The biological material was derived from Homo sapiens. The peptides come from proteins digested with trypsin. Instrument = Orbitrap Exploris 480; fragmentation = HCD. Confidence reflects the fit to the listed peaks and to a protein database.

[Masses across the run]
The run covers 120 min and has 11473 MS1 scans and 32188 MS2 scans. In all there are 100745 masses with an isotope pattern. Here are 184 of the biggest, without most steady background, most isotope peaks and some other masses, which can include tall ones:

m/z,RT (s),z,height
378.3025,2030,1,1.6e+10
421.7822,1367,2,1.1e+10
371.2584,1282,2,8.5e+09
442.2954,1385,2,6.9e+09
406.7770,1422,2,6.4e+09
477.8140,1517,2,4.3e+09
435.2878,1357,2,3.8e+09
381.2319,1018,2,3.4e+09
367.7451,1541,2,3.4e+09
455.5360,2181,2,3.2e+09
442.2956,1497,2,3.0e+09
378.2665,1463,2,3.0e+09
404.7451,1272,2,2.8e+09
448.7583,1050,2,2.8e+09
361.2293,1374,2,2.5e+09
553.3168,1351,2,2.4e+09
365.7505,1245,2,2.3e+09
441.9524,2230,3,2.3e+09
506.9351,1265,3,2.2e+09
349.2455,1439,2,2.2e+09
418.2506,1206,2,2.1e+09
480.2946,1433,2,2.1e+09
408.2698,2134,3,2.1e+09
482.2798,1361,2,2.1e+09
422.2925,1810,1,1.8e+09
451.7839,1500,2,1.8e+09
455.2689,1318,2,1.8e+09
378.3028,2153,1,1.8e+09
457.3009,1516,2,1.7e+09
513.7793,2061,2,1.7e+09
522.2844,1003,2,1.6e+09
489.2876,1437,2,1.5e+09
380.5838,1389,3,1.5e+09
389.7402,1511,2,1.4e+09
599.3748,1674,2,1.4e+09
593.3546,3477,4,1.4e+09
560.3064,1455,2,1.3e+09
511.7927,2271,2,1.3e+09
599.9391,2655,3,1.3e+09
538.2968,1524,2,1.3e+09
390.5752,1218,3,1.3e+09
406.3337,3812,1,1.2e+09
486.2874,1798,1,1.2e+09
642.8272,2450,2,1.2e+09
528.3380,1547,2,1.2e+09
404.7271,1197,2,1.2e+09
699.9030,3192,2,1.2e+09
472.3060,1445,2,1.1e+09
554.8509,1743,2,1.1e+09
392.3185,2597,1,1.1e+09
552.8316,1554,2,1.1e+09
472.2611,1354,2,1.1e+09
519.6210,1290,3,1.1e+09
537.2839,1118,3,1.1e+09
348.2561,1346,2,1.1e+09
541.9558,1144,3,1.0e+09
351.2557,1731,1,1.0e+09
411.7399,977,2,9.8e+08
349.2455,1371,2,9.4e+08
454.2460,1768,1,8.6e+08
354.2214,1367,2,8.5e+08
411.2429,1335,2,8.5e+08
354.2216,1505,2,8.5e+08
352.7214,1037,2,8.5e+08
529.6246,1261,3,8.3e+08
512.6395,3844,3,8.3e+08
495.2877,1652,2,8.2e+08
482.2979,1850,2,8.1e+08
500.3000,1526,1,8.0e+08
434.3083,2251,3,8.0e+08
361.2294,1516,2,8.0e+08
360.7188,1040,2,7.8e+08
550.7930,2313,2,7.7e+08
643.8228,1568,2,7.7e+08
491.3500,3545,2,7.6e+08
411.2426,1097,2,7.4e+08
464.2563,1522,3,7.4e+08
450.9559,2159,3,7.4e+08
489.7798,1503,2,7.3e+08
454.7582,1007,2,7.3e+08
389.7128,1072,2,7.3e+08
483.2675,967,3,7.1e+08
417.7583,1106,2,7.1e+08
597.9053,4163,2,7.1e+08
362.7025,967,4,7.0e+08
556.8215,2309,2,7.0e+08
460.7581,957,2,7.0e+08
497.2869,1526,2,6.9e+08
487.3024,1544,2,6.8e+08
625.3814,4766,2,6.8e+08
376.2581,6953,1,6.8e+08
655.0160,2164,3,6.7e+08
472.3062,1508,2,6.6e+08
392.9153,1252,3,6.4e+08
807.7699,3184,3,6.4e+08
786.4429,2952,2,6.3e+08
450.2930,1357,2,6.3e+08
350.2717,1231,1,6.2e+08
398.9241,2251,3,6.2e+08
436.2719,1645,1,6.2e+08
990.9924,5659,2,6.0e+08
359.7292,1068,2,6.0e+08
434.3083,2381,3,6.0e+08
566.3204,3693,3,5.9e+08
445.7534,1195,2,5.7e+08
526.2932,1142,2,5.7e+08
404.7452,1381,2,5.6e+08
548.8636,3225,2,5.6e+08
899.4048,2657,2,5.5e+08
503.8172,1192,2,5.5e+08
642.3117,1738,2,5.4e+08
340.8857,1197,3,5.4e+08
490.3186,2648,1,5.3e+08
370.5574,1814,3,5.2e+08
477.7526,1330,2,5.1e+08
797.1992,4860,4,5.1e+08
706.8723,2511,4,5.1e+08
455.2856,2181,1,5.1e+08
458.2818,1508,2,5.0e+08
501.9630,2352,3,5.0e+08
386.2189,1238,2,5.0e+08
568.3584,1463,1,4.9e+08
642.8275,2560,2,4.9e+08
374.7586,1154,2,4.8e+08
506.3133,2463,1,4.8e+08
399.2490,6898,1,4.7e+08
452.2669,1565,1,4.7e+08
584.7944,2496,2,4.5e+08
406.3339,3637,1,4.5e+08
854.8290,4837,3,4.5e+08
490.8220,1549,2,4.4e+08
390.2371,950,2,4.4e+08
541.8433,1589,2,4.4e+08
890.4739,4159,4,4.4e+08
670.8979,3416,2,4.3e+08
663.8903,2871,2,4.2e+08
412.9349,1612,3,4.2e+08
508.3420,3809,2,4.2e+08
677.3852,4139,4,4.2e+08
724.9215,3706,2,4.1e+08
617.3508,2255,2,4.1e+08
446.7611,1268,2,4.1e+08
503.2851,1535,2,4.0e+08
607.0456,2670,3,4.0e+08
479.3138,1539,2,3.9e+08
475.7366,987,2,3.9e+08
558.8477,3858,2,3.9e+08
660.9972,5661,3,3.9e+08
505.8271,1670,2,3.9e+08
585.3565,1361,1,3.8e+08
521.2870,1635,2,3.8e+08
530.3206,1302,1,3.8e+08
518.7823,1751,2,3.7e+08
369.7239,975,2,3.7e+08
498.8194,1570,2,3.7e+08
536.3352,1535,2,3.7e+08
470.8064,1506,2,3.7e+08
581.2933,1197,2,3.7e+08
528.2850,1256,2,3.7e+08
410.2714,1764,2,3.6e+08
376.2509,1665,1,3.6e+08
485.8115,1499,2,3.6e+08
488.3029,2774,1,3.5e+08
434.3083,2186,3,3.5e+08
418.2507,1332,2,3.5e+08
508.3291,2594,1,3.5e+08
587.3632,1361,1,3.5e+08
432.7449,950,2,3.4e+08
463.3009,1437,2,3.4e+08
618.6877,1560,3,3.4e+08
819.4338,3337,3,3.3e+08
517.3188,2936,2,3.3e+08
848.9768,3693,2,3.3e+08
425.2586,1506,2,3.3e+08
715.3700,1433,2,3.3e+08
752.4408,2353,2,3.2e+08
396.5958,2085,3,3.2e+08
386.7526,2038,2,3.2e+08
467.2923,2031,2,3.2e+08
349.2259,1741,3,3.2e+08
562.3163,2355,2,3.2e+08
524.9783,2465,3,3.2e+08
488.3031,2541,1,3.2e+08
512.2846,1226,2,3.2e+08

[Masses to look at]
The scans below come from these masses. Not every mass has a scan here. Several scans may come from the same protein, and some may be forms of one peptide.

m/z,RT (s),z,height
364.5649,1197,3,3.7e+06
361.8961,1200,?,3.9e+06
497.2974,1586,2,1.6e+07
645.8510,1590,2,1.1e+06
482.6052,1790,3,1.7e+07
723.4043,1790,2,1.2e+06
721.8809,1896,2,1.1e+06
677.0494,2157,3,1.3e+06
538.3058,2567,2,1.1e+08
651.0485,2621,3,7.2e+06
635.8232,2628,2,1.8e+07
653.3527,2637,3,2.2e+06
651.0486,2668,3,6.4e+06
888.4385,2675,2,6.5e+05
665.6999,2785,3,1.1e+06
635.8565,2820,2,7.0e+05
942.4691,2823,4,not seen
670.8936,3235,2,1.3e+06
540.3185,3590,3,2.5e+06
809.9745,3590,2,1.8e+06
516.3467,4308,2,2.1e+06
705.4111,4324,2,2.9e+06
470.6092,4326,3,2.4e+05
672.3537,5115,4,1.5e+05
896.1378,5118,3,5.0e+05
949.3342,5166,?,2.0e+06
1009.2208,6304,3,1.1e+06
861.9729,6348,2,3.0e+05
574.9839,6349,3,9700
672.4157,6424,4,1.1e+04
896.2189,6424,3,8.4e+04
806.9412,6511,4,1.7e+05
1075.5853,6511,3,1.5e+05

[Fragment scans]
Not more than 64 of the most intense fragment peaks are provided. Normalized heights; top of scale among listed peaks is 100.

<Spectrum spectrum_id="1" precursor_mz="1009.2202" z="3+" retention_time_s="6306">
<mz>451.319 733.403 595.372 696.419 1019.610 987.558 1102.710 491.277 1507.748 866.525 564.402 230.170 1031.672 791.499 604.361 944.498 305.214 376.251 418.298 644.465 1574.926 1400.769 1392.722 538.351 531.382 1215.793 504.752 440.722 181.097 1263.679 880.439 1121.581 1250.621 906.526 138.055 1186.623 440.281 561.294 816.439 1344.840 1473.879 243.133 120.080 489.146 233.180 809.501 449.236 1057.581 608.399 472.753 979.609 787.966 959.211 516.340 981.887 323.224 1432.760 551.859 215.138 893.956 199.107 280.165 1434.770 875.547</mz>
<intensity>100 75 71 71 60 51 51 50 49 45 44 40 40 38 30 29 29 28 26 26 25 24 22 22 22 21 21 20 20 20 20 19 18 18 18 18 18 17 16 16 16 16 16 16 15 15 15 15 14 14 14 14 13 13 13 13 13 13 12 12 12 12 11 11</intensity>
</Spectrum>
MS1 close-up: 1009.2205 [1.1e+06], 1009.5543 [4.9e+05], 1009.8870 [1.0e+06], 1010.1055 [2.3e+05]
Annotated peaks: 451.319 = y1, 538.351 = y2, 595.372 = y3, 696.419 = y4, 809.501 = y5, 866.525 = y6, 979.609 = y7, 418.298 = b1, 531.382 = b2, 644.465 = b3, 791.499 = b4, 906.526 = b5, 1019.610 = b6, 1263.679 = b8, 1392.722 = b9, 1507.748 = b10, 489.146 = int N(deam)EED, 305.214 = intact tag
Possible peptides:
#1 (tmtpro)-ILLM(ox)DLN(deam)EEDPTVLELGITGSK(tmtpro) (0.95)
Source protein: Serum paraoxonase/arylesterase 1 (PON1, P27169)

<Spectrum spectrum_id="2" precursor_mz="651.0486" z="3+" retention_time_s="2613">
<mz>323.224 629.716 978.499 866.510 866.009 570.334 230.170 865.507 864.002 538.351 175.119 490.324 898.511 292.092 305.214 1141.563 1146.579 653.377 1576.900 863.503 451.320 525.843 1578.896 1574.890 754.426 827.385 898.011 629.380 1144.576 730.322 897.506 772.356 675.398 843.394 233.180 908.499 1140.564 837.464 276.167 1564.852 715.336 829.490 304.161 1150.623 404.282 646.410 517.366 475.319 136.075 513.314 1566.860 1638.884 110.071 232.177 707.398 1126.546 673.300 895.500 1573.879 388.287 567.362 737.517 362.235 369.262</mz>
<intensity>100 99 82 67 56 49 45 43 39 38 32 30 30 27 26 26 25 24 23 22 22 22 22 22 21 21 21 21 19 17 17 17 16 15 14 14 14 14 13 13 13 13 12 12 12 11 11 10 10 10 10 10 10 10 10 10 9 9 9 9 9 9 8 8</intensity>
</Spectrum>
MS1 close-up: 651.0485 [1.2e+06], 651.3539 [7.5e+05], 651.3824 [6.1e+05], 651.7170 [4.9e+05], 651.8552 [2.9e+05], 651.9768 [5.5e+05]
Annotated peaks: 451.320 = y1, 538.351 = y2, 653.377 = y3, 754.426 = y4, 737.517 = b1, 369.262 = b1 2+, 490.324 = b3 2+, 525.843 = b4 2+, 707.398 = b7 2+, 837.464 = y5-CH4SO, 908.499 = y6-CH4SO, 1150.623 = y8-CH4SO, 629.716 = p-CH4SO 3+, 305.214 = intact tag
Possible peptides:
#1 (tmtpro)-K(tmtpro)LEAM(ox)TN(deam)SK(tmtpro) (0.90)
Source protein: Vinculin (VCL, P18206)

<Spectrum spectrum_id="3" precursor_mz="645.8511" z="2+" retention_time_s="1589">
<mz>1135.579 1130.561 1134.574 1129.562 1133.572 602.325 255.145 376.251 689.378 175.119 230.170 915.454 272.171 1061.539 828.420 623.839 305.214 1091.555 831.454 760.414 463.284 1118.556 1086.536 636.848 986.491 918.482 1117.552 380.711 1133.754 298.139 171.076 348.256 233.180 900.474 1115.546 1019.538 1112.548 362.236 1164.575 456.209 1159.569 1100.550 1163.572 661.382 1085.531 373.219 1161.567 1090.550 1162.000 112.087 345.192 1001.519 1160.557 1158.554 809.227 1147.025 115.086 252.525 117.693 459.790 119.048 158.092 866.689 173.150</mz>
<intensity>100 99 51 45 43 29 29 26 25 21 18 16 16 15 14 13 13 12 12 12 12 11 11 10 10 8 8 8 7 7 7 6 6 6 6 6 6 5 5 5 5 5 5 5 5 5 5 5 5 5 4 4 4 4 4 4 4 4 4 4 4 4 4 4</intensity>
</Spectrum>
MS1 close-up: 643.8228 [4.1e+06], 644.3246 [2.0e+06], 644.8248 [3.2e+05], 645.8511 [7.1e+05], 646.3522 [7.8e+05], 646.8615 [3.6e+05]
Annotated peaks: 175.119 = y1, 272.171 = y2, 373.219 = y3, 602.325 = y6, 828.420 = y8, 915.454 = y9, 376.251 = b1, 463.284 = b2, 689.378 = b4, 760.414 = b5, 831.454 = b6, 918.482 = b7, 1019.538 = b8, 158.092 = y1-NH3, 255.145 = y2-NH3, 900.474 = b7-H2O, 1001.519 = b8-H2O, 348.256 = a1, 661.382 = a4, 636.848 = p-H2O 2+, 298.139 = int PEA, 456.209 = int PEAAS, 112.087 = immonium R-NH3, 305.214 = intact tag
Possible peptides:
#1 (tmtpro)-ASPEAASTPR (0.99)
Source protein: Protein PML (PML, P29590)

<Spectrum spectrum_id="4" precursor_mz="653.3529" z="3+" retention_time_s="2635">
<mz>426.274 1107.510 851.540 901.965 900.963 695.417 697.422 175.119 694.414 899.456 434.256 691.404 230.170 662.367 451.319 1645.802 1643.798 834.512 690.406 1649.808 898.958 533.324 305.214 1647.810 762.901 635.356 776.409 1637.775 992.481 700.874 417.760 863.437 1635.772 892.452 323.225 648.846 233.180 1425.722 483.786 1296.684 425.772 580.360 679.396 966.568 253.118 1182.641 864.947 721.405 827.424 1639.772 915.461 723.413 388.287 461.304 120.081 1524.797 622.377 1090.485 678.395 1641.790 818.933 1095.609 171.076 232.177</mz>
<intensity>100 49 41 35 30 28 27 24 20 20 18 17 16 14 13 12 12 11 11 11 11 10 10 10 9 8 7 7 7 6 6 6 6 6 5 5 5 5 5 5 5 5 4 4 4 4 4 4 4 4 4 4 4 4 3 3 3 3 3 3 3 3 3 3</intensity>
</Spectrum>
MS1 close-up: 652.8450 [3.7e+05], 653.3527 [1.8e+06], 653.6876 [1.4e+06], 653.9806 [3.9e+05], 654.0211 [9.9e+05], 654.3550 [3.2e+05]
Annotated peaks: 175.119 = y1, 851.540 = y4, 426.274 = y4 2+, 966.568 = y5, 483.786 = y5 2+, 1095.609 = y6, 1182.641 = y7, 1296.684 = y8, 648.846 = y8 2+, 1425.722 = y9, 1524.797 = y10, 762.901 = y10 2+, 434.256 = b1, 533.324 = b2, 662.367 = b3, 776.409 = b4, 863.437 = b5, 992.481 = b6, 1107.510 = b7, 818.933 = b9 2+, 834.512 = y4-NH3, 417.760 = y4-NH3 2+, 1090.485 = b7-NH3, 120.081 = immonium F, 305.214 = intact tag
Possible peptides:
#1 (tmtpro)-EVENSEDPK(tmtpro)FR (0.99)
Source protein: Vinculin (VCL, P18206)

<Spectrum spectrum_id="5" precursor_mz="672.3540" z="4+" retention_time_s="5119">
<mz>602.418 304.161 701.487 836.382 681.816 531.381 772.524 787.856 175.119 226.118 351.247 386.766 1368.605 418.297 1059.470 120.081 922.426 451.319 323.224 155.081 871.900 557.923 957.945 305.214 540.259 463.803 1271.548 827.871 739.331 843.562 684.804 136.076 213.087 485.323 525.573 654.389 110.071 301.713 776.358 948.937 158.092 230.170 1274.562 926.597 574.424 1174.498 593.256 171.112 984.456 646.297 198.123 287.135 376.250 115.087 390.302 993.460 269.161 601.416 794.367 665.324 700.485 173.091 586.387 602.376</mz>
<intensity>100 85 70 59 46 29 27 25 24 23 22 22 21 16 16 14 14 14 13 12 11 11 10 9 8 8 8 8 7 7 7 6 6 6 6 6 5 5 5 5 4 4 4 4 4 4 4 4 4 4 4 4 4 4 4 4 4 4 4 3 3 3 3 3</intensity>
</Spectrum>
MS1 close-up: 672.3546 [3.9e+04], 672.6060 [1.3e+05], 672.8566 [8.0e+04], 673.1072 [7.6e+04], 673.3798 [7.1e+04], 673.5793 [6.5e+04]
Annotated peaks: 175.119 = y1, 304.161 = y2, 665.324 = y5, 794.367 = y6, 540.259 = y8 2+, 646.297 = y10 2+, 681.816 = y11 2+, 739.331 = y12 2+, 787.856 = y13 2+, 525.573 = y13 3+, 836.382 = y14 2+, 557.923 = y14 3+, 871.900 = y15 2+, 922.426 = y16 2+, 957.945 = y17 2+, 993.460 = y18 2+, 418.297 = b1, 531.381 = b2, 602.418 = b3, 701.487 = b4, 772.524 = b5, 843.562 = b6, 158.092 = y1-NH3, 287.135 = y2-NH3, 776.358 = y6-H2O, 1274.562 = y10-NH3, 827.871 = y14-NH3 2+, 948.937 = y17-H2O 2+, 984.456 = y18-H2O 2+, 926.597 = b7-H2O, 390.302 = a1, 574.424 = a3, 155.081 = int AT-H2O, 171.112 = int AV, 173.091 = int AT, 213.087 = int PD, 593.256 = int PPDAPN(deam), 120.081 = immonium F, 305.214 = intact tag
Possible peptides:
#1 (tmtpro)-LLAVAATAPPDAPN(deam)REEVFDER (0.98)
Source protein: Vinculin (VCL, P18206)

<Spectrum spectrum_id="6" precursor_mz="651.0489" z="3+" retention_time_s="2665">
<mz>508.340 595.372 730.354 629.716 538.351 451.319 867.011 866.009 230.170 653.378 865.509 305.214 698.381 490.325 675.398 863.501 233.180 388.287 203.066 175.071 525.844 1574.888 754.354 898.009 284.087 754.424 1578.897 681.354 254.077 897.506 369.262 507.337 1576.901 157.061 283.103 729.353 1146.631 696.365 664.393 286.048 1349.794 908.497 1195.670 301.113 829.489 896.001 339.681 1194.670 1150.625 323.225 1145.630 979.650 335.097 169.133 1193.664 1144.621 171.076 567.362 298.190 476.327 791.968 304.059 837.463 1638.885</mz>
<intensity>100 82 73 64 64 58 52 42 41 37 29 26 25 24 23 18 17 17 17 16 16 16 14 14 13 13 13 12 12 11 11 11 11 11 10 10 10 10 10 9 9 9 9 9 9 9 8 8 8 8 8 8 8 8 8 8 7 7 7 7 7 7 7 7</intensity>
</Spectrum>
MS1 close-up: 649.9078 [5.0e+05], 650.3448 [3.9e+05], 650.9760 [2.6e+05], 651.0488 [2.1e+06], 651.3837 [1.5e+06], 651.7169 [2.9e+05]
The same precursor as scan 2. The peaks in common include scan 2's b1 2+, b3 2+, b4 2+, y1, y2, y3 and y4.
Annotated peaks: 451.319 = y1, 538.351 = y2, 653.378 = y3, 754.424 = y4, 369.262 = b1 2+, 979.650 = b3, 490.325 = b3 2+, 525.844 = b4 2+, 837.463 = y5-CH4SO, 908.497 = y6-CH4SO, 1150.625 = y8-CH4SO, 1349.794 = b7-CH4SO, 629.716 = p-CH4SO 3+, 305.214 = intact tag
Possible peptides:
#1 (tmtpro)-K(tmtpro)LEAM(ox)TN(deam)SK(tmtpro) (0.99)
Source protein: Vinculin (VCL, P18206)

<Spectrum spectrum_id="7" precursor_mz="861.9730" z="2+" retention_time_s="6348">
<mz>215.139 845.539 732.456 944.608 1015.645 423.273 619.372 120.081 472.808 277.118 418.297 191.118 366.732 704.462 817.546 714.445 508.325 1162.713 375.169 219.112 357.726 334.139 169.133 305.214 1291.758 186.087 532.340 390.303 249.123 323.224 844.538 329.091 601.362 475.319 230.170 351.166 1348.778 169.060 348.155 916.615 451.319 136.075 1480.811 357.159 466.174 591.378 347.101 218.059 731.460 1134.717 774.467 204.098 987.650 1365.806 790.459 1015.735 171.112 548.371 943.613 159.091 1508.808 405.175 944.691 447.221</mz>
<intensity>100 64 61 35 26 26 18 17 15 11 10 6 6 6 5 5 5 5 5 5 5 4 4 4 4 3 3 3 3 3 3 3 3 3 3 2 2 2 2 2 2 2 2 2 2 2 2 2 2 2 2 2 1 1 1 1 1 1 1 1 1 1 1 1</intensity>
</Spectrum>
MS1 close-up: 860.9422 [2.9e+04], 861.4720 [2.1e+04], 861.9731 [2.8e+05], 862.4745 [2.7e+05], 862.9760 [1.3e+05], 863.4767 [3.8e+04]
Annotated peaks: 215.139 = y2, 375.169 = y3, 418.297 = b1, 475.319 = b2, 532.340 = b3, 619.372 = b4, 732.456 = b5, 845.539 = b6, 944.608 = b7, 1015.645 = b8, 1162.713 = b9, 1291.758 = b10, 1348.778 = b11, 1508.808 = b12, 357.159 = y3-H2O, 601.362 = b4-H2O, 714.445 = b5-H2O, 390.303 = a1, 591.378 = a4, 704.462 = a5, 817.546 = a6, 916.615 = a7, 987.650 = a8, 1134.717 = a9, 1480.811 = a12, 171.112 = int VA, 191.118 = int AF-CO, 218.059 = int GC(cam), 219.112 = int AF, 249.123 = int FE-CO, 277.118 = int FE, 329.091 = int EGC(cam)-H2O, 334.139 = int FEG, 347.101 = int EGC(cam), 348.155 = int AFE, 405.175 = int AFEG, 447.221 = int VAFE, 120.081 = immonium F, 305.214 = intact tag
Possible peptides:
#1 (tmtpro)-LGGSLIVAFEGC(cam)PV (0.99)
Source protein: Destrin (DSTN, P60981)

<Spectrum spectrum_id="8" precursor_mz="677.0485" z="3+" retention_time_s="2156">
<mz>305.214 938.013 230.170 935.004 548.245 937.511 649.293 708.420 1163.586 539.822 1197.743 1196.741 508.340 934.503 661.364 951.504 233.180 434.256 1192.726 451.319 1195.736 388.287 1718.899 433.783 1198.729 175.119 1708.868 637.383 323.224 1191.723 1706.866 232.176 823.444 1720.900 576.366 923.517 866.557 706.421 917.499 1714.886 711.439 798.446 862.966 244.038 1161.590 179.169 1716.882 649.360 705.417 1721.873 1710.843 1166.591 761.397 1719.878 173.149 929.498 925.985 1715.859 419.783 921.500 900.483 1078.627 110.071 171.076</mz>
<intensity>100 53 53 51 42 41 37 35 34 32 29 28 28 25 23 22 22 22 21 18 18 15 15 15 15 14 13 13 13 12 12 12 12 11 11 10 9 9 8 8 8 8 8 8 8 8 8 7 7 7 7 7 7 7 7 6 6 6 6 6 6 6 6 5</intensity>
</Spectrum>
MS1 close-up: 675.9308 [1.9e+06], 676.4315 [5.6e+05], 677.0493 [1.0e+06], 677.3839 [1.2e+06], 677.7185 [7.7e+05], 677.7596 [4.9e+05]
Annotated peaks: 451.319 = y1, 508.340 = y2, 637.383 = y3, 708.420 = y4, 823.444 = y5, 951.504 = y6, 1163.586 = y8, 798.446 = y9 2+, 434.256 = b1, 866.557 = b2, 433.783 = b2 2+, 1078.627 = b4, 539.822 = b4 2+, 661.364 = b6 2+, 761.397 = b8 2+, 305.214 = intact tag
Possible peptides:
#1 (tmtpro)-EK(tmtpro)PDQDAEGK(tmtpro) (0.99)
Source protein: Brain acid soluble protein 1 (BASP1, P80723)

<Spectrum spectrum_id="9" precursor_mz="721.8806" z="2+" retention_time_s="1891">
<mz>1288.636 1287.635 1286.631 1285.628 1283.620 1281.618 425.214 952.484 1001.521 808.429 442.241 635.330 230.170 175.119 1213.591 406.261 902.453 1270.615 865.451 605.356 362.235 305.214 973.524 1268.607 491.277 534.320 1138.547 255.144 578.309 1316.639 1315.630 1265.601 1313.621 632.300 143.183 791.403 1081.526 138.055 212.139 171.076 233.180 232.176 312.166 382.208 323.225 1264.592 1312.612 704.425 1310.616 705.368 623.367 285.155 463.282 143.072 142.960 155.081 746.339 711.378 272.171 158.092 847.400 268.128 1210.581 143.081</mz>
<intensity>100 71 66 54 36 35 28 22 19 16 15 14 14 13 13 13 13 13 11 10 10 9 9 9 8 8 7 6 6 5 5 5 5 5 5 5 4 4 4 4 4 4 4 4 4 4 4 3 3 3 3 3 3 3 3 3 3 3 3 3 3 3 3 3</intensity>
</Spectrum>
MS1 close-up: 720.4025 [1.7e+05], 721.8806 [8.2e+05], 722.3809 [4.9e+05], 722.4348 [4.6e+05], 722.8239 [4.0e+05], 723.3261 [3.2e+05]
Annotated peaks: 175.119 = y1, 272.171 = y2, 442.241 = y4, 711.378 = y7, 808.429 = y8, 865.451 = y9, 952.484 = y10, 1081.526 = y11, 362.235 = b1, 491.277 = b2, 578.309 = b3, 635.330 = b4, 902.453 = b7, 1001.521 = b8, 158.092 = y1-NH3, 255.144 = y2-NH3, 312.166 = y3-NH3, 425.214 = y4-NH3, 791.403 = y8-NH3, 463.282 = a2, 973.524 = a8, 268.128 = int GPP(ox), 305.214 = intact tag
Possible peptides:
#1 (tmtpro)-GESGPP(ox)GVP(ox)GPR (0.75)
Source protein: Collagen alpha-2(VIII) chain (COL8A2, P25067), if the peptide is right

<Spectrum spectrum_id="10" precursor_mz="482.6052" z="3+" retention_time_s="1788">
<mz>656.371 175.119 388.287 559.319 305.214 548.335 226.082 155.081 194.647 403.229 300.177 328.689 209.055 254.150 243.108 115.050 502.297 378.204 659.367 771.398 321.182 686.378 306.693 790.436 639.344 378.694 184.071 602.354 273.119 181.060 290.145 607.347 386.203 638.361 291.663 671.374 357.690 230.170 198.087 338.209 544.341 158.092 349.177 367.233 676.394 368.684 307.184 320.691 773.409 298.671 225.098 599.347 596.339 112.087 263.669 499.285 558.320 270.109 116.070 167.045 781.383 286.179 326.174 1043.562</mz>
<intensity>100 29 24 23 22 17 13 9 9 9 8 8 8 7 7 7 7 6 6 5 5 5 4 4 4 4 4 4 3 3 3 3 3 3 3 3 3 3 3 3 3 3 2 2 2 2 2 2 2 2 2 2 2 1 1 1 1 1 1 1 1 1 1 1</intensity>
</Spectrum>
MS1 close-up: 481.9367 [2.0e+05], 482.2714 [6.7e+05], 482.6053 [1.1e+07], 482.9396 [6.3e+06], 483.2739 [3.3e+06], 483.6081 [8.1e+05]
Annotated peaks: 175.119 = y1, 290.145 = y2, 403.229 = y3, 502.297 = y4, 559.319 = y5, 656.371 = y6, 328.689 = y6 2+, 771.398 = y7, 386.203 = y7 2+, 602.354 = y8 2+, 243.108 = b2, 338.209 = b3 2+, 790.436 = b4, 158.092 = y1-NH3, 273.119 = y2-NH3, 638.361 = y6-H2O, 639.344 = y6-NH3, 225.098 = b2-H2O, 226.082 = b2-NH3, 773.409 = b4-NH3, 155.081 = int PG, 254.150 = int PGV, 270.109 = int DPG, 367.233 = int PGVL, 548.335 = int K(tmtpro)D, 676.394 = int QK(tmtpro)D, 112.087 = immonium R-NH3, 305.214 = intact tag
Possible peptides:
#1 NQK(tmtpro)DPGVLDR (0.99)
Source protein: Protein S100-A11 (S100A11, P31949)

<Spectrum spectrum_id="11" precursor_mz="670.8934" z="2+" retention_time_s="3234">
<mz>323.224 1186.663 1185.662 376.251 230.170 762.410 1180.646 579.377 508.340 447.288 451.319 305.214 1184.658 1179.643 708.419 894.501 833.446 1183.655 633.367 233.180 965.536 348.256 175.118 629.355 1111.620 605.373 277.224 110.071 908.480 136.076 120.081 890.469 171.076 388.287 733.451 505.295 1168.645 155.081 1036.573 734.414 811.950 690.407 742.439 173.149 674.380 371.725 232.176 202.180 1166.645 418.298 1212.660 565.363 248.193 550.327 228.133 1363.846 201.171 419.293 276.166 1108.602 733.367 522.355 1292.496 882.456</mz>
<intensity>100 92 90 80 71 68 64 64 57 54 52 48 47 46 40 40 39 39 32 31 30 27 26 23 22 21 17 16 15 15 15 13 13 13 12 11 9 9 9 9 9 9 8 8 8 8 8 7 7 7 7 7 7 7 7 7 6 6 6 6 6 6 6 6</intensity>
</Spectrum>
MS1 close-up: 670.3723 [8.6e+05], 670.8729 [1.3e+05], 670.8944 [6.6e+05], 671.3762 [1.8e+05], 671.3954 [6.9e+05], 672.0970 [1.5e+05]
Annotated peaks: 451.319 = y1, 508.340 = y2, 579.377 = y3, 708.419 = y4, 894.501 = y5, 965.536 = y6, 376.251 = b1, 447.288 = b2, 633.367 = b3, 762.410 = b4, 833.446 = b5, 890.469 = b6, 690.407 = y4-H2O, 348.256 = a1, 419.293 = a2, 605.373 = a3, 734.414 = a4, 305.214 = intact tag
Possible peptides:
#1 (tmtpro)-AAWEAGK(tmtpro) (0.99)
Source protein: Acetyl-CoA acetyltransferase, mitochondrial (ACAT1, P24752)

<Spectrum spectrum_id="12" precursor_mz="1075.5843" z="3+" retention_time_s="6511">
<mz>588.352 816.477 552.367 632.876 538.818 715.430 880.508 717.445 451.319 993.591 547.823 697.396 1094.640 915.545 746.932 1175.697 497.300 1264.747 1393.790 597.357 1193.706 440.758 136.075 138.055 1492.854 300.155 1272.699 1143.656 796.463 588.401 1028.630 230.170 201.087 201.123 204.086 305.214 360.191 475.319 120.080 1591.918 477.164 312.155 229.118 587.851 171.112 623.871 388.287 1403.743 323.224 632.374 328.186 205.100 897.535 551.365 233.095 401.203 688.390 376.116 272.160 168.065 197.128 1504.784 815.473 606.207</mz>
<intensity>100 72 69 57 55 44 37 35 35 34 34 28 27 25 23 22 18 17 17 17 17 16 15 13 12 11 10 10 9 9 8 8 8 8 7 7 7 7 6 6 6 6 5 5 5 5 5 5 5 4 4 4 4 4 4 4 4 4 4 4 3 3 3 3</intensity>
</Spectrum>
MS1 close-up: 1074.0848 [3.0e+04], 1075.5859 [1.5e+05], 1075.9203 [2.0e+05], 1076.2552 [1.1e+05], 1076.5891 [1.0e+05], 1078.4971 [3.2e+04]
Annotated peaks: 451.319 = y1, 552.367 = y2, 715.430 = y3, 816.477 = y4, 915.545 = y5, 1028.630 = y6, 1143.656 = y7, 1272.699 = y8, 1403.743 = y9, 1504.784 = y10, 475.319 = b2, 588.401 = b3, 717.445 = b4, 880.508 = b5, 993.591 = b6, 1094.640 = b7, 1193.706 = b8, 1264.747 = b9, 1393.790 = b10, 1492.854 = b11, 1591.918 = b12, 897.535 = y5-H2O, 1175.697 = b8-H2O, 171.112 = int VA, 201.087 = int AE, 201.123 = int TV, 205.100 = int TM-CO, 229.118 = int EV, 233.095 = int TM, 272.160 = int TVA, 300.155 = int VAE, 328.186 = int EVV, 376.116 = int MED, 401.203 = int TVAE, 477.164 = int TMED, 136.075 = immonium Y, 305.214 = intact tag
Possible peptides:
#1 (tmtpro)-GILEYLTVAEVVETMEDLVTYTK(tmtpro) (0.99)
Source protein: Vinculin (VCL, P18206)

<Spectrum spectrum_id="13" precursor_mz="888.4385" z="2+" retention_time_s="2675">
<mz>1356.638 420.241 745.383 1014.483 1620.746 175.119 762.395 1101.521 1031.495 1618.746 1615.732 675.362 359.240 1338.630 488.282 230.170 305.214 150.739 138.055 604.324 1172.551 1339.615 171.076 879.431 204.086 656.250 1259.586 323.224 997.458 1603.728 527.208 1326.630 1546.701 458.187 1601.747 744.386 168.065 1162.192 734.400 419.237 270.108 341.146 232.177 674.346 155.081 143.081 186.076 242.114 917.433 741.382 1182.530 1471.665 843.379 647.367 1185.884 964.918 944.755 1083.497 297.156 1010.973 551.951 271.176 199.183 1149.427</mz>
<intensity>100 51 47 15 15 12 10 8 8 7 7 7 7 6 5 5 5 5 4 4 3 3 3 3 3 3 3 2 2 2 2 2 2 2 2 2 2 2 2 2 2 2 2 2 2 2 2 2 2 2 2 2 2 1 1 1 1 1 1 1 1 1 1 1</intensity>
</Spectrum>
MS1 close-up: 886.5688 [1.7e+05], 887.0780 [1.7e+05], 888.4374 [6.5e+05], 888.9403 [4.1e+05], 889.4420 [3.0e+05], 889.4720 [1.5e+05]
Annotated peaks: 175.119 = y1, 359.240 = y3, 488.282 = y4, 674.346 = y6, 745.383 = y7, 917.433 = y9, 1014.483 = y10, 1101.521 = y11, 1172.551 = y12, 1259.586 = y13, 1356.638 = y14, 420.241 = b1, 604.324 = b3, 675.362 = b4, 762.395 = b5, 1031.495 = b8, 1601.747 = b14, 271.176 = y2-NH3, 843.379 = y8-NH3, 997.458 = y10-NH3, 1083.497 = y11-H2O, 1338.630 = y14-H2O, 1339.615 = y14-NH3, 744.386 = b5-H2O, 647.367 = a4, 734.400 = a5, 879.431 = p-H2O 2+, 155.081 = int PG, 242.114 = int SPG, 270.108 = int PGD, 341.146 = int PGDA, 527.208 = int PGDAGE, 305.214 = intact tag
Possible peptides:
#1 (tmtpro)-DPSASPGDAGEQ(deam)AIR (0.99)
Source protein: Vinculin (VCL, P18206)

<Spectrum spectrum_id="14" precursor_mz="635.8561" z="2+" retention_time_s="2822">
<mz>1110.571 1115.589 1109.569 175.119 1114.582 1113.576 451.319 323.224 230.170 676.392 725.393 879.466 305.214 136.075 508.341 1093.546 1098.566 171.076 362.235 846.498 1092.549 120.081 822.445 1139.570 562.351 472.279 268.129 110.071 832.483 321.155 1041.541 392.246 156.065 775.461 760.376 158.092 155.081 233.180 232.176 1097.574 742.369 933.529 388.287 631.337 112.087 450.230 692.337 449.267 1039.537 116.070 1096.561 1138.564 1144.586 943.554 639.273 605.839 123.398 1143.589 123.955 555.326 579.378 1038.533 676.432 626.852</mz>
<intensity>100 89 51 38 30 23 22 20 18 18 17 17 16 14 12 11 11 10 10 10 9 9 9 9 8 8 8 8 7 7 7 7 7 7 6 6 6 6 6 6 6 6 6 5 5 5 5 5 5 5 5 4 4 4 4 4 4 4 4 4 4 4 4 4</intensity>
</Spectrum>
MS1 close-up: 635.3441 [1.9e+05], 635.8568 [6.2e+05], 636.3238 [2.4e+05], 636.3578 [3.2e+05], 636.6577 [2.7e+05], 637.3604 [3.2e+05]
Annotated peaks: 175.119 = y1, 822.445 = y7, 879.466 = y8, 392.246 = b1, 449.267 = b2, 562.351 = b3, 676.392 = b4, 775.461 = b5, 832.483 = b6, 933.529 = b7, 158.092 = y1-NH3, 321.155 = y2-NH3, 692.337 = y6-NH3, 626.852 = p-H2O 2+, 112.087 = immonium R-NH3, 136.075 = immonium Y, 305.214 = intact tag
Possible peptides:
#1 (tmtpro)-SGINVGTYR (0.99)
Source protein: Immunoglobulin lambda variable 5-39 (IGLV5-39, A0A0G2JS06) (or a close relative)

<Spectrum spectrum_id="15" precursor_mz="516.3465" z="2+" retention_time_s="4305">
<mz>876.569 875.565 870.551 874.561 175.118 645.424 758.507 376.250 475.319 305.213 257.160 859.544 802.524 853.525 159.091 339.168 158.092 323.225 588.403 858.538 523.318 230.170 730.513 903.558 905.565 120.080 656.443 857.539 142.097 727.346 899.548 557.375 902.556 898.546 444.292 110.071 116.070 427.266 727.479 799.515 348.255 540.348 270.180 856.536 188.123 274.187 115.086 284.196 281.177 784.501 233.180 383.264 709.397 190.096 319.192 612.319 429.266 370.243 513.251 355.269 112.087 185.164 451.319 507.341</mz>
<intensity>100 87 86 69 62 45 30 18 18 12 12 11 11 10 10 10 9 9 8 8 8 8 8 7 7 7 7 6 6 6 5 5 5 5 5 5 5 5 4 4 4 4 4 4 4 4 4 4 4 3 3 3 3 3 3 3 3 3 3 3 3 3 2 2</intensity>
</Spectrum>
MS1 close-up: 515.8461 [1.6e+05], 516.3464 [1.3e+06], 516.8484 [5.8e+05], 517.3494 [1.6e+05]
Annotated peaks: 175.118 = y1, 274.187 = y2, 444.292 = y4, 557.375 = y5, 656.443 = y6, 376.250 = b1, 475.319 = b2, 588.403 = b3, 645.424 = b4, 758.507 = b5, 158.092 = y1-NH3, 257.160 = y2-NH3, 370.243 = y3-NH3, 427.266 = y4-NH3, 540.348 = y5-NH3, 348.255 = a1, 730.513 = a5, 507.341 = p-H2O 2+, 270.180 = int VLG, 284.196 = int LGL, 383.264 = int VLGL, 112.087 = immonium R-NH3, 305.213 = intact tag
Possible peptides:
#1 (tmtpro)-AVLGLVR (0.99)
Source protein: Cathepsin F (CTSF, Q9UBX1) (or a close relative)

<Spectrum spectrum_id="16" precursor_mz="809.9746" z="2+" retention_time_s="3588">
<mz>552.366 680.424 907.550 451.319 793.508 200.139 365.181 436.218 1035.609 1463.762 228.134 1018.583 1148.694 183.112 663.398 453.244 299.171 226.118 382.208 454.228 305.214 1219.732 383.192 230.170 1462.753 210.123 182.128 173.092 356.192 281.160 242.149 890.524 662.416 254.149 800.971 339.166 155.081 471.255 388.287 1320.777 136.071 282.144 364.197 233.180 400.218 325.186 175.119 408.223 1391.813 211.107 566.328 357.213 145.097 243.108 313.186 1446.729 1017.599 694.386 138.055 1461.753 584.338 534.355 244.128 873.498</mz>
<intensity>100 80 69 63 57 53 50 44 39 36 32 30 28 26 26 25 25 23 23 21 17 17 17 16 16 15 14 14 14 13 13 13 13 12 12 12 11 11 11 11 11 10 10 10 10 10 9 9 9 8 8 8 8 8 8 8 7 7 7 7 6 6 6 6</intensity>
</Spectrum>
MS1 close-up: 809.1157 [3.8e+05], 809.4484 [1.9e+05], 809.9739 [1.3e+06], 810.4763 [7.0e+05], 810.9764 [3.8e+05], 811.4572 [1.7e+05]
Annotated peaks: 451.319 = y1, 552.366 = y2, 680.424 = y3, 793.508 = y4, 907.550 = y5, 1035.609 = y6, 1148.694 = y7, 1219.732 = y8, 1320.777 = y9, 1391.813 = y10, 228.134 = b2, 299.171 = b3, 400.218 = b4, 471.255 = b5, 584.338 = b6, 534.355 = y2-H2O, 662.416 = y3-H2O, 663.398 = y3-NH3, 890.524 = y5-NH3, 1017.599 = y6-H2O, 1018.583 = y6-NH3, 210.123 = b2-H2O, 211.107 = b2-NH3, 281.160 = b3-H2O, 282.144 = b3-NH3, 382.208 = b4-H2O, 383.192 = b4-NH3, 453.244 = b5-H2O, 454.228 = b5-NH3, 566.328 = b6-H2O, 694.386 = b7-H2O, 200.139 = a2, 800.971 = p-H2O 2+, 145.097 = int AT-CO, 155.081 = int AT-H2O, 173.092 = int AT, 226.118 = int ATA-H2O, 242.149 = int LQ, 243.108 = int QN, 244.128 = int ATA, 313.186 = int ALQ, 356.192 = int LQN, 357.213 = int ATAL, 305.214 = intact tag
Possible peptides:
#1 QVATALQNLQTK(tmtpro) (0.99)
Source protein: Vinculin (VCL, P18206)

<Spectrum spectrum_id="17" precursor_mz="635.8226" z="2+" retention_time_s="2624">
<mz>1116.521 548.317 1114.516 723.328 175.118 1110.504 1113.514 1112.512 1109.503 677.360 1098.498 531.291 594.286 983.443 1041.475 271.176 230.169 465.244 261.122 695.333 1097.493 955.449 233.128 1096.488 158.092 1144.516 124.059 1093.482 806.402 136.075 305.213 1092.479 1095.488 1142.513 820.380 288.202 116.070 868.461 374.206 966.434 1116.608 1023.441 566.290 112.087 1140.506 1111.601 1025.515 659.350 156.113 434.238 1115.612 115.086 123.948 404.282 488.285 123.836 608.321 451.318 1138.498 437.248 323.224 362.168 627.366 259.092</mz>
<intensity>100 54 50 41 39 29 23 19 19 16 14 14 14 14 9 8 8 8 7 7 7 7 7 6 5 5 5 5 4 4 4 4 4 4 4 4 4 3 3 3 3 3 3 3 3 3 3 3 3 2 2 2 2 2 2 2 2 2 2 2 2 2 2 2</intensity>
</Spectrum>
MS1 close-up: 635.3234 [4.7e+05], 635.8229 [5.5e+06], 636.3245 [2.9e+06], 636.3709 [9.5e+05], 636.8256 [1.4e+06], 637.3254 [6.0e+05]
Annotated peaks: 175.118 = y1, 288.202 = y2, 548.317 = y4, 677.360 = y5, 806.402 = y6, 465.244 = b1, 594.286 = b2, 723.328 = b3, 820.380 = b4, 983.443 = b5, 158.092 = y1-NH3, 271.176 = y2-NH3, 434.238 = y3-NH3, 531.291 = y4-NH3, 659.350 = y5-H2O, 437.248 = a1, 566.290 = a2, 695.333 = a3, 955.449 = a5, 374.206 = int PYL, 112.087 = immonium R-NH3, 136.075 = immonium Y, 305.213 = intact tag
Possible peptides:
#1 (tmtpro)-C(cam)EEPYLR (0.99)
Source protein: Fibulin-5 (FBLN5, Q9UBX5)

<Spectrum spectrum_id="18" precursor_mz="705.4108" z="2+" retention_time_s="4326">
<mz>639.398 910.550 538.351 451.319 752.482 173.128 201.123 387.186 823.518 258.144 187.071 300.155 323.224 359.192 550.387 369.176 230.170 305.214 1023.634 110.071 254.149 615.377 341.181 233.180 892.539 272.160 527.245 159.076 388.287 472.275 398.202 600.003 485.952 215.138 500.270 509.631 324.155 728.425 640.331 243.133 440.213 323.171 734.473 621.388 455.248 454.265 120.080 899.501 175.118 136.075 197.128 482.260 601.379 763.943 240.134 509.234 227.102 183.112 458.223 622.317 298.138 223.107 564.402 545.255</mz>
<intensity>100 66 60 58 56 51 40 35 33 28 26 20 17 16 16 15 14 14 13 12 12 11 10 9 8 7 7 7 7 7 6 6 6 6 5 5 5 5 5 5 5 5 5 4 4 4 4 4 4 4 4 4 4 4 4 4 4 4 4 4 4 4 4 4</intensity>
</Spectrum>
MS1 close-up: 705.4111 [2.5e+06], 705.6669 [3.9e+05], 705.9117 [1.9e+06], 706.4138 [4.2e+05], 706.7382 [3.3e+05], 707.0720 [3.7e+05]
Annotated peaks: 451.319 = y1, 538.351 = y2, 639.398 = y3, 752.482 = y4, 823.518 = y5, 910.550 = y6, 1023.634 = y7, 201.123 = b2, 258.144 = b3, 387.186 = b4, 500.270 = b5, 621.388 = y3-H2O, 734.473 = y4-H2O, 892.539 = y6-H2O, 183.112 = b2-H2O, 240.134 = b3-H2O, 369.176 = b4-H2O, 482.260 = b5-H2O, 640.331 = b7-H2O, 173.128 = a2, 359.192 = a4, 472.275 = a5, 159.076 = int SA, 187.071 = int GE, 197.128 = int LT-H2O, 215.138 = int LT, 243.133 = int EI, 254.149 = int ISA-H2O, 272.160 = int ISA, 300.155 = int LGE, 305.214 = intact tag
Possible peptides:
#1 SLGEISALTSK(tmtpro) (0.99)
Source protein: Vinculin (VCL, P18206)

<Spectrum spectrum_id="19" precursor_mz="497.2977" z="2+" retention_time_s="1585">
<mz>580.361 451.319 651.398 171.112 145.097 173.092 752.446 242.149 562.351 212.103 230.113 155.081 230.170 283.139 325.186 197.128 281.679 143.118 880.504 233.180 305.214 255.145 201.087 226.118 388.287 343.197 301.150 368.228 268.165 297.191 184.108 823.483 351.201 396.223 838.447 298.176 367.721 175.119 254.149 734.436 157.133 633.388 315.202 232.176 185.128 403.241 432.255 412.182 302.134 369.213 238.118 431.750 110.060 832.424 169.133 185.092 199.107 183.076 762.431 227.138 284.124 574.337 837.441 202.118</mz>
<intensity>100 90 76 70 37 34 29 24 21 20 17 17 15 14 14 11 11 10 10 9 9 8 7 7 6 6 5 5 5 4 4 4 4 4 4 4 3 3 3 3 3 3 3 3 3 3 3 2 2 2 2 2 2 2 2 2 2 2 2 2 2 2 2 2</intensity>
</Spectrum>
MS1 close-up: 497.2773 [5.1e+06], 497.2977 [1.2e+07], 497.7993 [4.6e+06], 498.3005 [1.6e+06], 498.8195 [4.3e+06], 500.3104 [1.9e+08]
Annotated peaks: 451.319 = y1, 580.361 = y2, 651.398 = y3, 752.446 = y4, 823.483 = y5, 880.504 = y6, 171.112 = b2, 242.149 = b3, 343.197 = b4, 562.351 = y2-H2O, 633.388 = y3-H2O, 734.436 = y4-H2O, 367.721 = y4-H2O 2+, 403.241 = y5-H2O 2+, 431.750 = y6-H2O 2+, 325.186 = b4-H2O, 396.223 = b5-H2O, 143.118 = a2, 315.202 = a4, 145.097 = int AT-CO, 155.081 = int AT-H2O, 173.092 = int AT, 183.076 = int AE-H2O, 201.087 = int AE, 212.103 = int GAT-H2O, 230.113 = int GAT, 284.124 = int TAE-H2O, 301.150 = int GATA, 302.134 = int TAE, 305.214 = intact tag
Possible peptides:
#1 LGATAEK(tmtpro) (0.99)
Source protein: Vinculin (VCL, P18206)

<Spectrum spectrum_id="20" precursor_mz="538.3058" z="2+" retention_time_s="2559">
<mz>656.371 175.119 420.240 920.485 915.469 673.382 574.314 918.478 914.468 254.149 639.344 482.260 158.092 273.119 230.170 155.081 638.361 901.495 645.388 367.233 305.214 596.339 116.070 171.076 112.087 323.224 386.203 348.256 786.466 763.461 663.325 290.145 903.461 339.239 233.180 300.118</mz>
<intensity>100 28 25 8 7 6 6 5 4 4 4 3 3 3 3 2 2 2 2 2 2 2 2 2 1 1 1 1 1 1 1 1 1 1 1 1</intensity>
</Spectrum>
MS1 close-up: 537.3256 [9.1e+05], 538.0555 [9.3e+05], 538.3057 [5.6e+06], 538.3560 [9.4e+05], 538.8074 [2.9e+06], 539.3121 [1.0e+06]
Relative to scan 10, this peptide measures about 370.20 Da lighter. The peaks in common include scan 10's y1, y2 and y6. Moved by the same mass: scan 10's b4 to 420.240 (b1 here).
Annotated peaks: 175.119 = y1, 290.145 = y2, 656.371 = y6, 420.240 = b1, 574.314 = b3, 673.382 = b4, 786.466 = b5, 901.495 = b6, 158.092 = y1-NH3, 273.119 = y2-NH3, 386.203 = y3-NH3, 638.361 = y6-H2O, 639.344 = y6-NH3, 645.388 = a4, 155.081 = int PG, 254.149 = int PGV, 367.233 = int PGVL, 482.260 = int PGVLD, 112.087 = immonium R-NH3, 305.214 = intact tag
Possible peptides:
#1 (tmtpro)-DPGVLDR (0.99)
Source protein: Protein S100-A11 (S100A11, P31949)

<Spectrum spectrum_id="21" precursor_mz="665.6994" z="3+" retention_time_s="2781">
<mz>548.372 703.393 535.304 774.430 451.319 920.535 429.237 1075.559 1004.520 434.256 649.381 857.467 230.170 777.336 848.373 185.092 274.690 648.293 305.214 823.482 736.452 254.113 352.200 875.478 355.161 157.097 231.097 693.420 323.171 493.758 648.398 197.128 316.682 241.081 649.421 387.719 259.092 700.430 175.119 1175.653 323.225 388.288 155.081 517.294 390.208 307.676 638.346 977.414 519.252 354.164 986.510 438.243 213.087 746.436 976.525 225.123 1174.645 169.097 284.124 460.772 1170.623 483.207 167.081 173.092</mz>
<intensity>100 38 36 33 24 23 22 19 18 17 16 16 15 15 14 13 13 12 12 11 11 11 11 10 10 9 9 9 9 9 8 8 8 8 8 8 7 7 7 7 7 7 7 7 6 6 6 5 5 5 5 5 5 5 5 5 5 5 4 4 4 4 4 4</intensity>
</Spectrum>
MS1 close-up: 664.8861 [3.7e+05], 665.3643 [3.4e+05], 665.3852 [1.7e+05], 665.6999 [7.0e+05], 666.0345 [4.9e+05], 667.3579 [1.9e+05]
Annotated peaks: 451.319 = y1, 548.372 = y2, 274.690 = y2 2+, 649.421 = y3, 736.452 = y4, 823.482 = y5, 920.535 = y6, 460.772 = y6 2+, 434.256 = b1, 535.304 = b2, 703.393 = b4, 774.430 = b5, 875.478 = b6, 1004.520 = b7, 1075.559 = b8, 638.346 = y10-NH3 2+, 517.294 = b2-H2O, 857.467 = b6-H2O, 986.510 = b7-H2O, 746.436 = a5, 976.525 = a7, 155.081 = int AT-H2O, 157.097 = int PS-CO, 167.081 = int PS-H2O, 169.097 = int PA, 173.092 = int AT, 185.092 = int PS, 213.087 = int TE-H2O, 231.097 = int TE, 305.214 = intact tag
Possible peptides:
#1 (tmtpro)-ETPAATEAPSSTPK(tmtpro) (0.99)
Source protein: Brain acid soluble protein 1 (BASP1, P80723)

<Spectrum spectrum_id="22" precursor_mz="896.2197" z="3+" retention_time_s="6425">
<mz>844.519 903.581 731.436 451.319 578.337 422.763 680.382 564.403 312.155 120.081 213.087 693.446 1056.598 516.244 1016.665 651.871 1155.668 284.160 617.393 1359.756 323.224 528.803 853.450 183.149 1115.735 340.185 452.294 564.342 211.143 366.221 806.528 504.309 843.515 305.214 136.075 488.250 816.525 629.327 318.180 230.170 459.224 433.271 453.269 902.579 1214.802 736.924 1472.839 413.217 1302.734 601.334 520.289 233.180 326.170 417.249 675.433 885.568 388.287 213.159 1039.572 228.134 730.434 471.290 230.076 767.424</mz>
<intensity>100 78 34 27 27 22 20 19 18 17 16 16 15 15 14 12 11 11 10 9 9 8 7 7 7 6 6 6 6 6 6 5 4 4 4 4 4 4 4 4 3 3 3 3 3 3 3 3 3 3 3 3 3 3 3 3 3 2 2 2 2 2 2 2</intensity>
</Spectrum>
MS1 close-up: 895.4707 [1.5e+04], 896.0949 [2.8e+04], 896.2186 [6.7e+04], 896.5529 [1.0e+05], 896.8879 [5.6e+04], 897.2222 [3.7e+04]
Annotated peaks: 451.319 = y1, 564.403 = y2, 693.446 = y3, 806.528 = y4, 903.581 = y5, 452.294 = y5 2+, 1016.665 = y6, 1115.735 = y7, 1214.802 = y8, 433.271 = b1, 504.309 = b2, 617.393 = b3, 731.436 = b4, 844.519 = b5, 1056.598 = b7, 1155.668 = b8, 1302.734 = b9, 1359.756 = b10, 1472.839 = b11, 675.433 = y3-H2O, 885.568 = y5-H2O, 1039.572 = b7-NH3, 816.525 = a5, 183.149 = int LP-CO, 211.143 = int LP, 213.087 = int PD, 213.159 = int LV, 228.134 = int LN, 312.155 = int PDV, 318.180 = int FGL, 326.170 = int LPD, 340.185 = int PLE, 417.249 = int VFGL, 453.269 = int LPLE, 459.224 = int PDVF, 516.244 = int PDVFG, 629.327 = int PDVFGL, 120.081 = immonium F, 305.214 = intact tag
Possible peptides:
#1 (tmtpro)-QALNLPDVFGLVVLPLELK(tmtpro) (0.99)
Source protein: F-box only protein 7 (FBXO7, Q9Y3I1)

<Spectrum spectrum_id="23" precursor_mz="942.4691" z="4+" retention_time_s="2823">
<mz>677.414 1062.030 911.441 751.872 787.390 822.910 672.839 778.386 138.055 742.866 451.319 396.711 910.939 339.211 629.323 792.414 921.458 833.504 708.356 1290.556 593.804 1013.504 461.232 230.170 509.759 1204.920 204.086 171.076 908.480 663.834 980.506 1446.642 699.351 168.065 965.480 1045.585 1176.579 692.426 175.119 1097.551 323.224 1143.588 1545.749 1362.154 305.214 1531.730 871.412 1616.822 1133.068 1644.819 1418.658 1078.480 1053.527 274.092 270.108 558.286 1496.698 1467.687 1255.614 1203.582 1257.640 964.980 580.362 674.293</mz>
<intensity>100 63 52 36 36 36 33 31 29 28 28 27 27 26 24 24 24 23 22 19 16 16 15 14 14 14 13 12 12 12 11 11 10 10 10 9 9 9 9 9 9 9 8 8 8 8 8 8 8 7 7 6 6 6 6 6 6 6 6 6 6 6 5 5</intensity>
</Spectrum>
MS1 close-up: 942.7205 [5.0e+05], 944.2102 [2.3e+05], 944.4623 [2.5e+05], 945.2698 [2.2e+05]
Annotated peaks: 451.319 = y1, 580.362 = y2, 677.414 = y3, 339.211 = y3 2+, 833.504 = y5, 1045.585 = y7, 964.980 = y14 2+, 1013.504 = y15 2+, 1062.030 = y16 2+, 1097.551 = y17 2+, 1133.068 = y18 2+, 1176.579 = y19 2+, 1255.614 = y21 2+, 792.414 = b4, 396.711 = b4 2+, 921.458 = b5, 461.232 = b5 2+, 509.759 = b6 2+, 558.286 = b7 2+, 593.804 = b8 2+, 1257.640 = b9, 629.323 = b9 2+, 672.839 = b10 2+, 708.356 = b11 2+, 751.872 = b12 2+, 787.390 = b13 2+, 1644.819 = b14, 822.910 = b14 2+, 1467.687 = b25 2+, 1053.527 = y16-NH3 2+, 1203.582 = y20-NH3 2+, 663.834 = b10-H2O 2+, 699.351 = b11-H2O 2+, 742.866 = b12-H2O 2+, 778.386 = b13-H2O 2+, 911.441 = b16-NH3 2+, 1616.822 = a14, 270.108 = int PDG, 305.214 = intact tag, 965.480 = y14 2+ isotope
Possible peptides:
#1 (tmtpro)-RSEDEPPAASASAAPPPQRDEEEPDGVPEK(tmtpro) (0.99)
Source protein: PRKC apoptosis WT1 regulator protein (PAWR, Q96IZ0)

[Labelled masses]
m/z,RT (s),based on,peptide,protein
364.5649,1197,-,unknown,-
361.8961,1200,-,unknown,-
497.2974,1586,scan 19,LGATAEK(tmtpro),VCL
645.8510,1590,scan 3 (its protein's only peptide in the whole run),(tmtpro)-ASPEAASTPR,PML (rests on one peptide)
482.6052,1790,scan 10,NQK(tmtpro)DPGVLDR,S100A11
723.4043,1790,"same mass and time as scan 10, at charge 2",NQK(tmtpro)DPGVLDR,S100A11
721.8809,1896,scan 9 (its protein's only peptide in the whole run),(tmtpro)-GESGPP(ox)GVP(ox)GPR (uncertain),"COL8A2, if the peptide is right (rests on one peptide)"
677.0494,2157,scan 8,(tmtpro)-EK(tmtpro)PDQDAEGK(tmtpro),BASP1
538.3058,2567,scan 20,(tmtpro)-DPGVLDR,S100A11
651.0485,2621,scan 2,(tmtpro)-K(tmtpro)LEAM(ox)TN(deam)SK(tmtpro),VCL
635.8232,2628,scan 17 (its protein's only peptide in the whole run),(tmtpro)-C(cam)EEPYLR,FBLN5 (rests on one peptide)
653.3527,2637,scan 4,(tmtpro)-EVENSEDPK(tmtpro)FR,VCL
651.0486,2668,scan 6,(tmtpro)-K(tmtpro)LEAM(ox)TN(deam)SK(tmtpro),VCL
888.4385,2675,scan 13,(tmtpro)-DPSASPGDAGEQ(deam)AIR,VCL
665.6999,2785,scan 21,(tmtpro)-ETPAATEAPSSTPK(tmtpro),BASP1
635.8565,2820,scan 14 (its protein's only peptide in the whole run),(tmtpro)-SGINVGTYR,IGLV5-39 (or a close relative) (rests on one peptide)
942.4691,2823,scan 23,(tmtpro)-RSEDEPPAASASAAPPPQRDEEEPDGVPEK(tmtpro),PAWR
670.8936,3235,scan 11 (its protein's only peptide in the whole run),(tmtpro)-AAWEAGK(tmtpro),ACAT1 (rests on one peptide)
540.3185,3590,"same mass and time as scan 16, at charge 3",QVATALQNLQTK(tmtpro),VCL
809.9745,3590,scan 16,QVATALQNLQTK(tmtpro),VCL
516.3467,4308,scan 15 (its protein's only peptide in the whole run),(tmtpro)-AVLGLVR,CTSF (or a close relative) (rests on one peptide)
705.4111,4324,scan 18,SLGEISALTSK(tmtpro),VCL
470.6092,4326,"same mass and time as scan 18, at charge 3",SLGEISALTSK(tmtpro),VCL
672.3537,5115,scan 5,(tmtpro)-LLAVAATAPPDAPN(deam)REEVFDER,VCL
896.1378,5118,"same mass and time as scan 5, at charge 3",(tmtpro)-LLAVAATAPPDAPN(deam)REEVFDER,VCL
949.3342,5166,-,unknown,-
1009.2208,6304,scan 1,(tmtpro)-ILLM(ox)DLN(deam)EEDPTVLELGITGSK(tmtpro),PON1
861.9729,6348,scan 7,(tmtpro)-LGGSLIVAFEGC(cam)PV,DSTN
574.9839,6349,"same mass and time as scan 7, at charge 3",(tmtpro)-LGGSLIVAFEGC(cam)PV,DSTN
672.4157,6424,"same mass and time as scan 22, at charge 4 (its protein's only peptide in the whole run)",(tmtpro)-QALNLPDVFGLVVLPLELK(tmtpro),FBXO7 (rests on one peptide)
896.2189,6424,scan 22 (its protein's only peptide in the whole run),(tmtpro)-QALNLPDVFGLVVLPLELK(tmtpro),FBXO7 (rests on one peptide)
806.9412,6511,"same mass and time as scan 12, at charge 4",(tmtpro)-GILEYLTVAEVVETMEDLVTYTK(tmtpro),VCL
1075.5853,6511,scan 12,(tmtpro)-GILEYLTVAEVVETMEDLVTYTK(tmtpro),VCL

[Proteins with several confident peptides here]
- Scans 2, 4, 5, 6, 12, 13, 16, 18 and 19: 8 peptides of Vinculin (VCL, P18206). These scans cover residues 140-162, 286-300, 373-381, 434-444, 465-476, 608-629, 640-646 and 770-780 of its 1134 residues.
- Scans 8 and 21: 2 peptides of Brain acid soluble protein 1 (BASP1, P80723). These scans cover residues 56-65 and 185-198 of its 227 residues.
- Scans 10 and 20: 2 peptides of Protein S100-A11 (S100A11, P31949). These scans cover residues 53-62 of its 105 residues.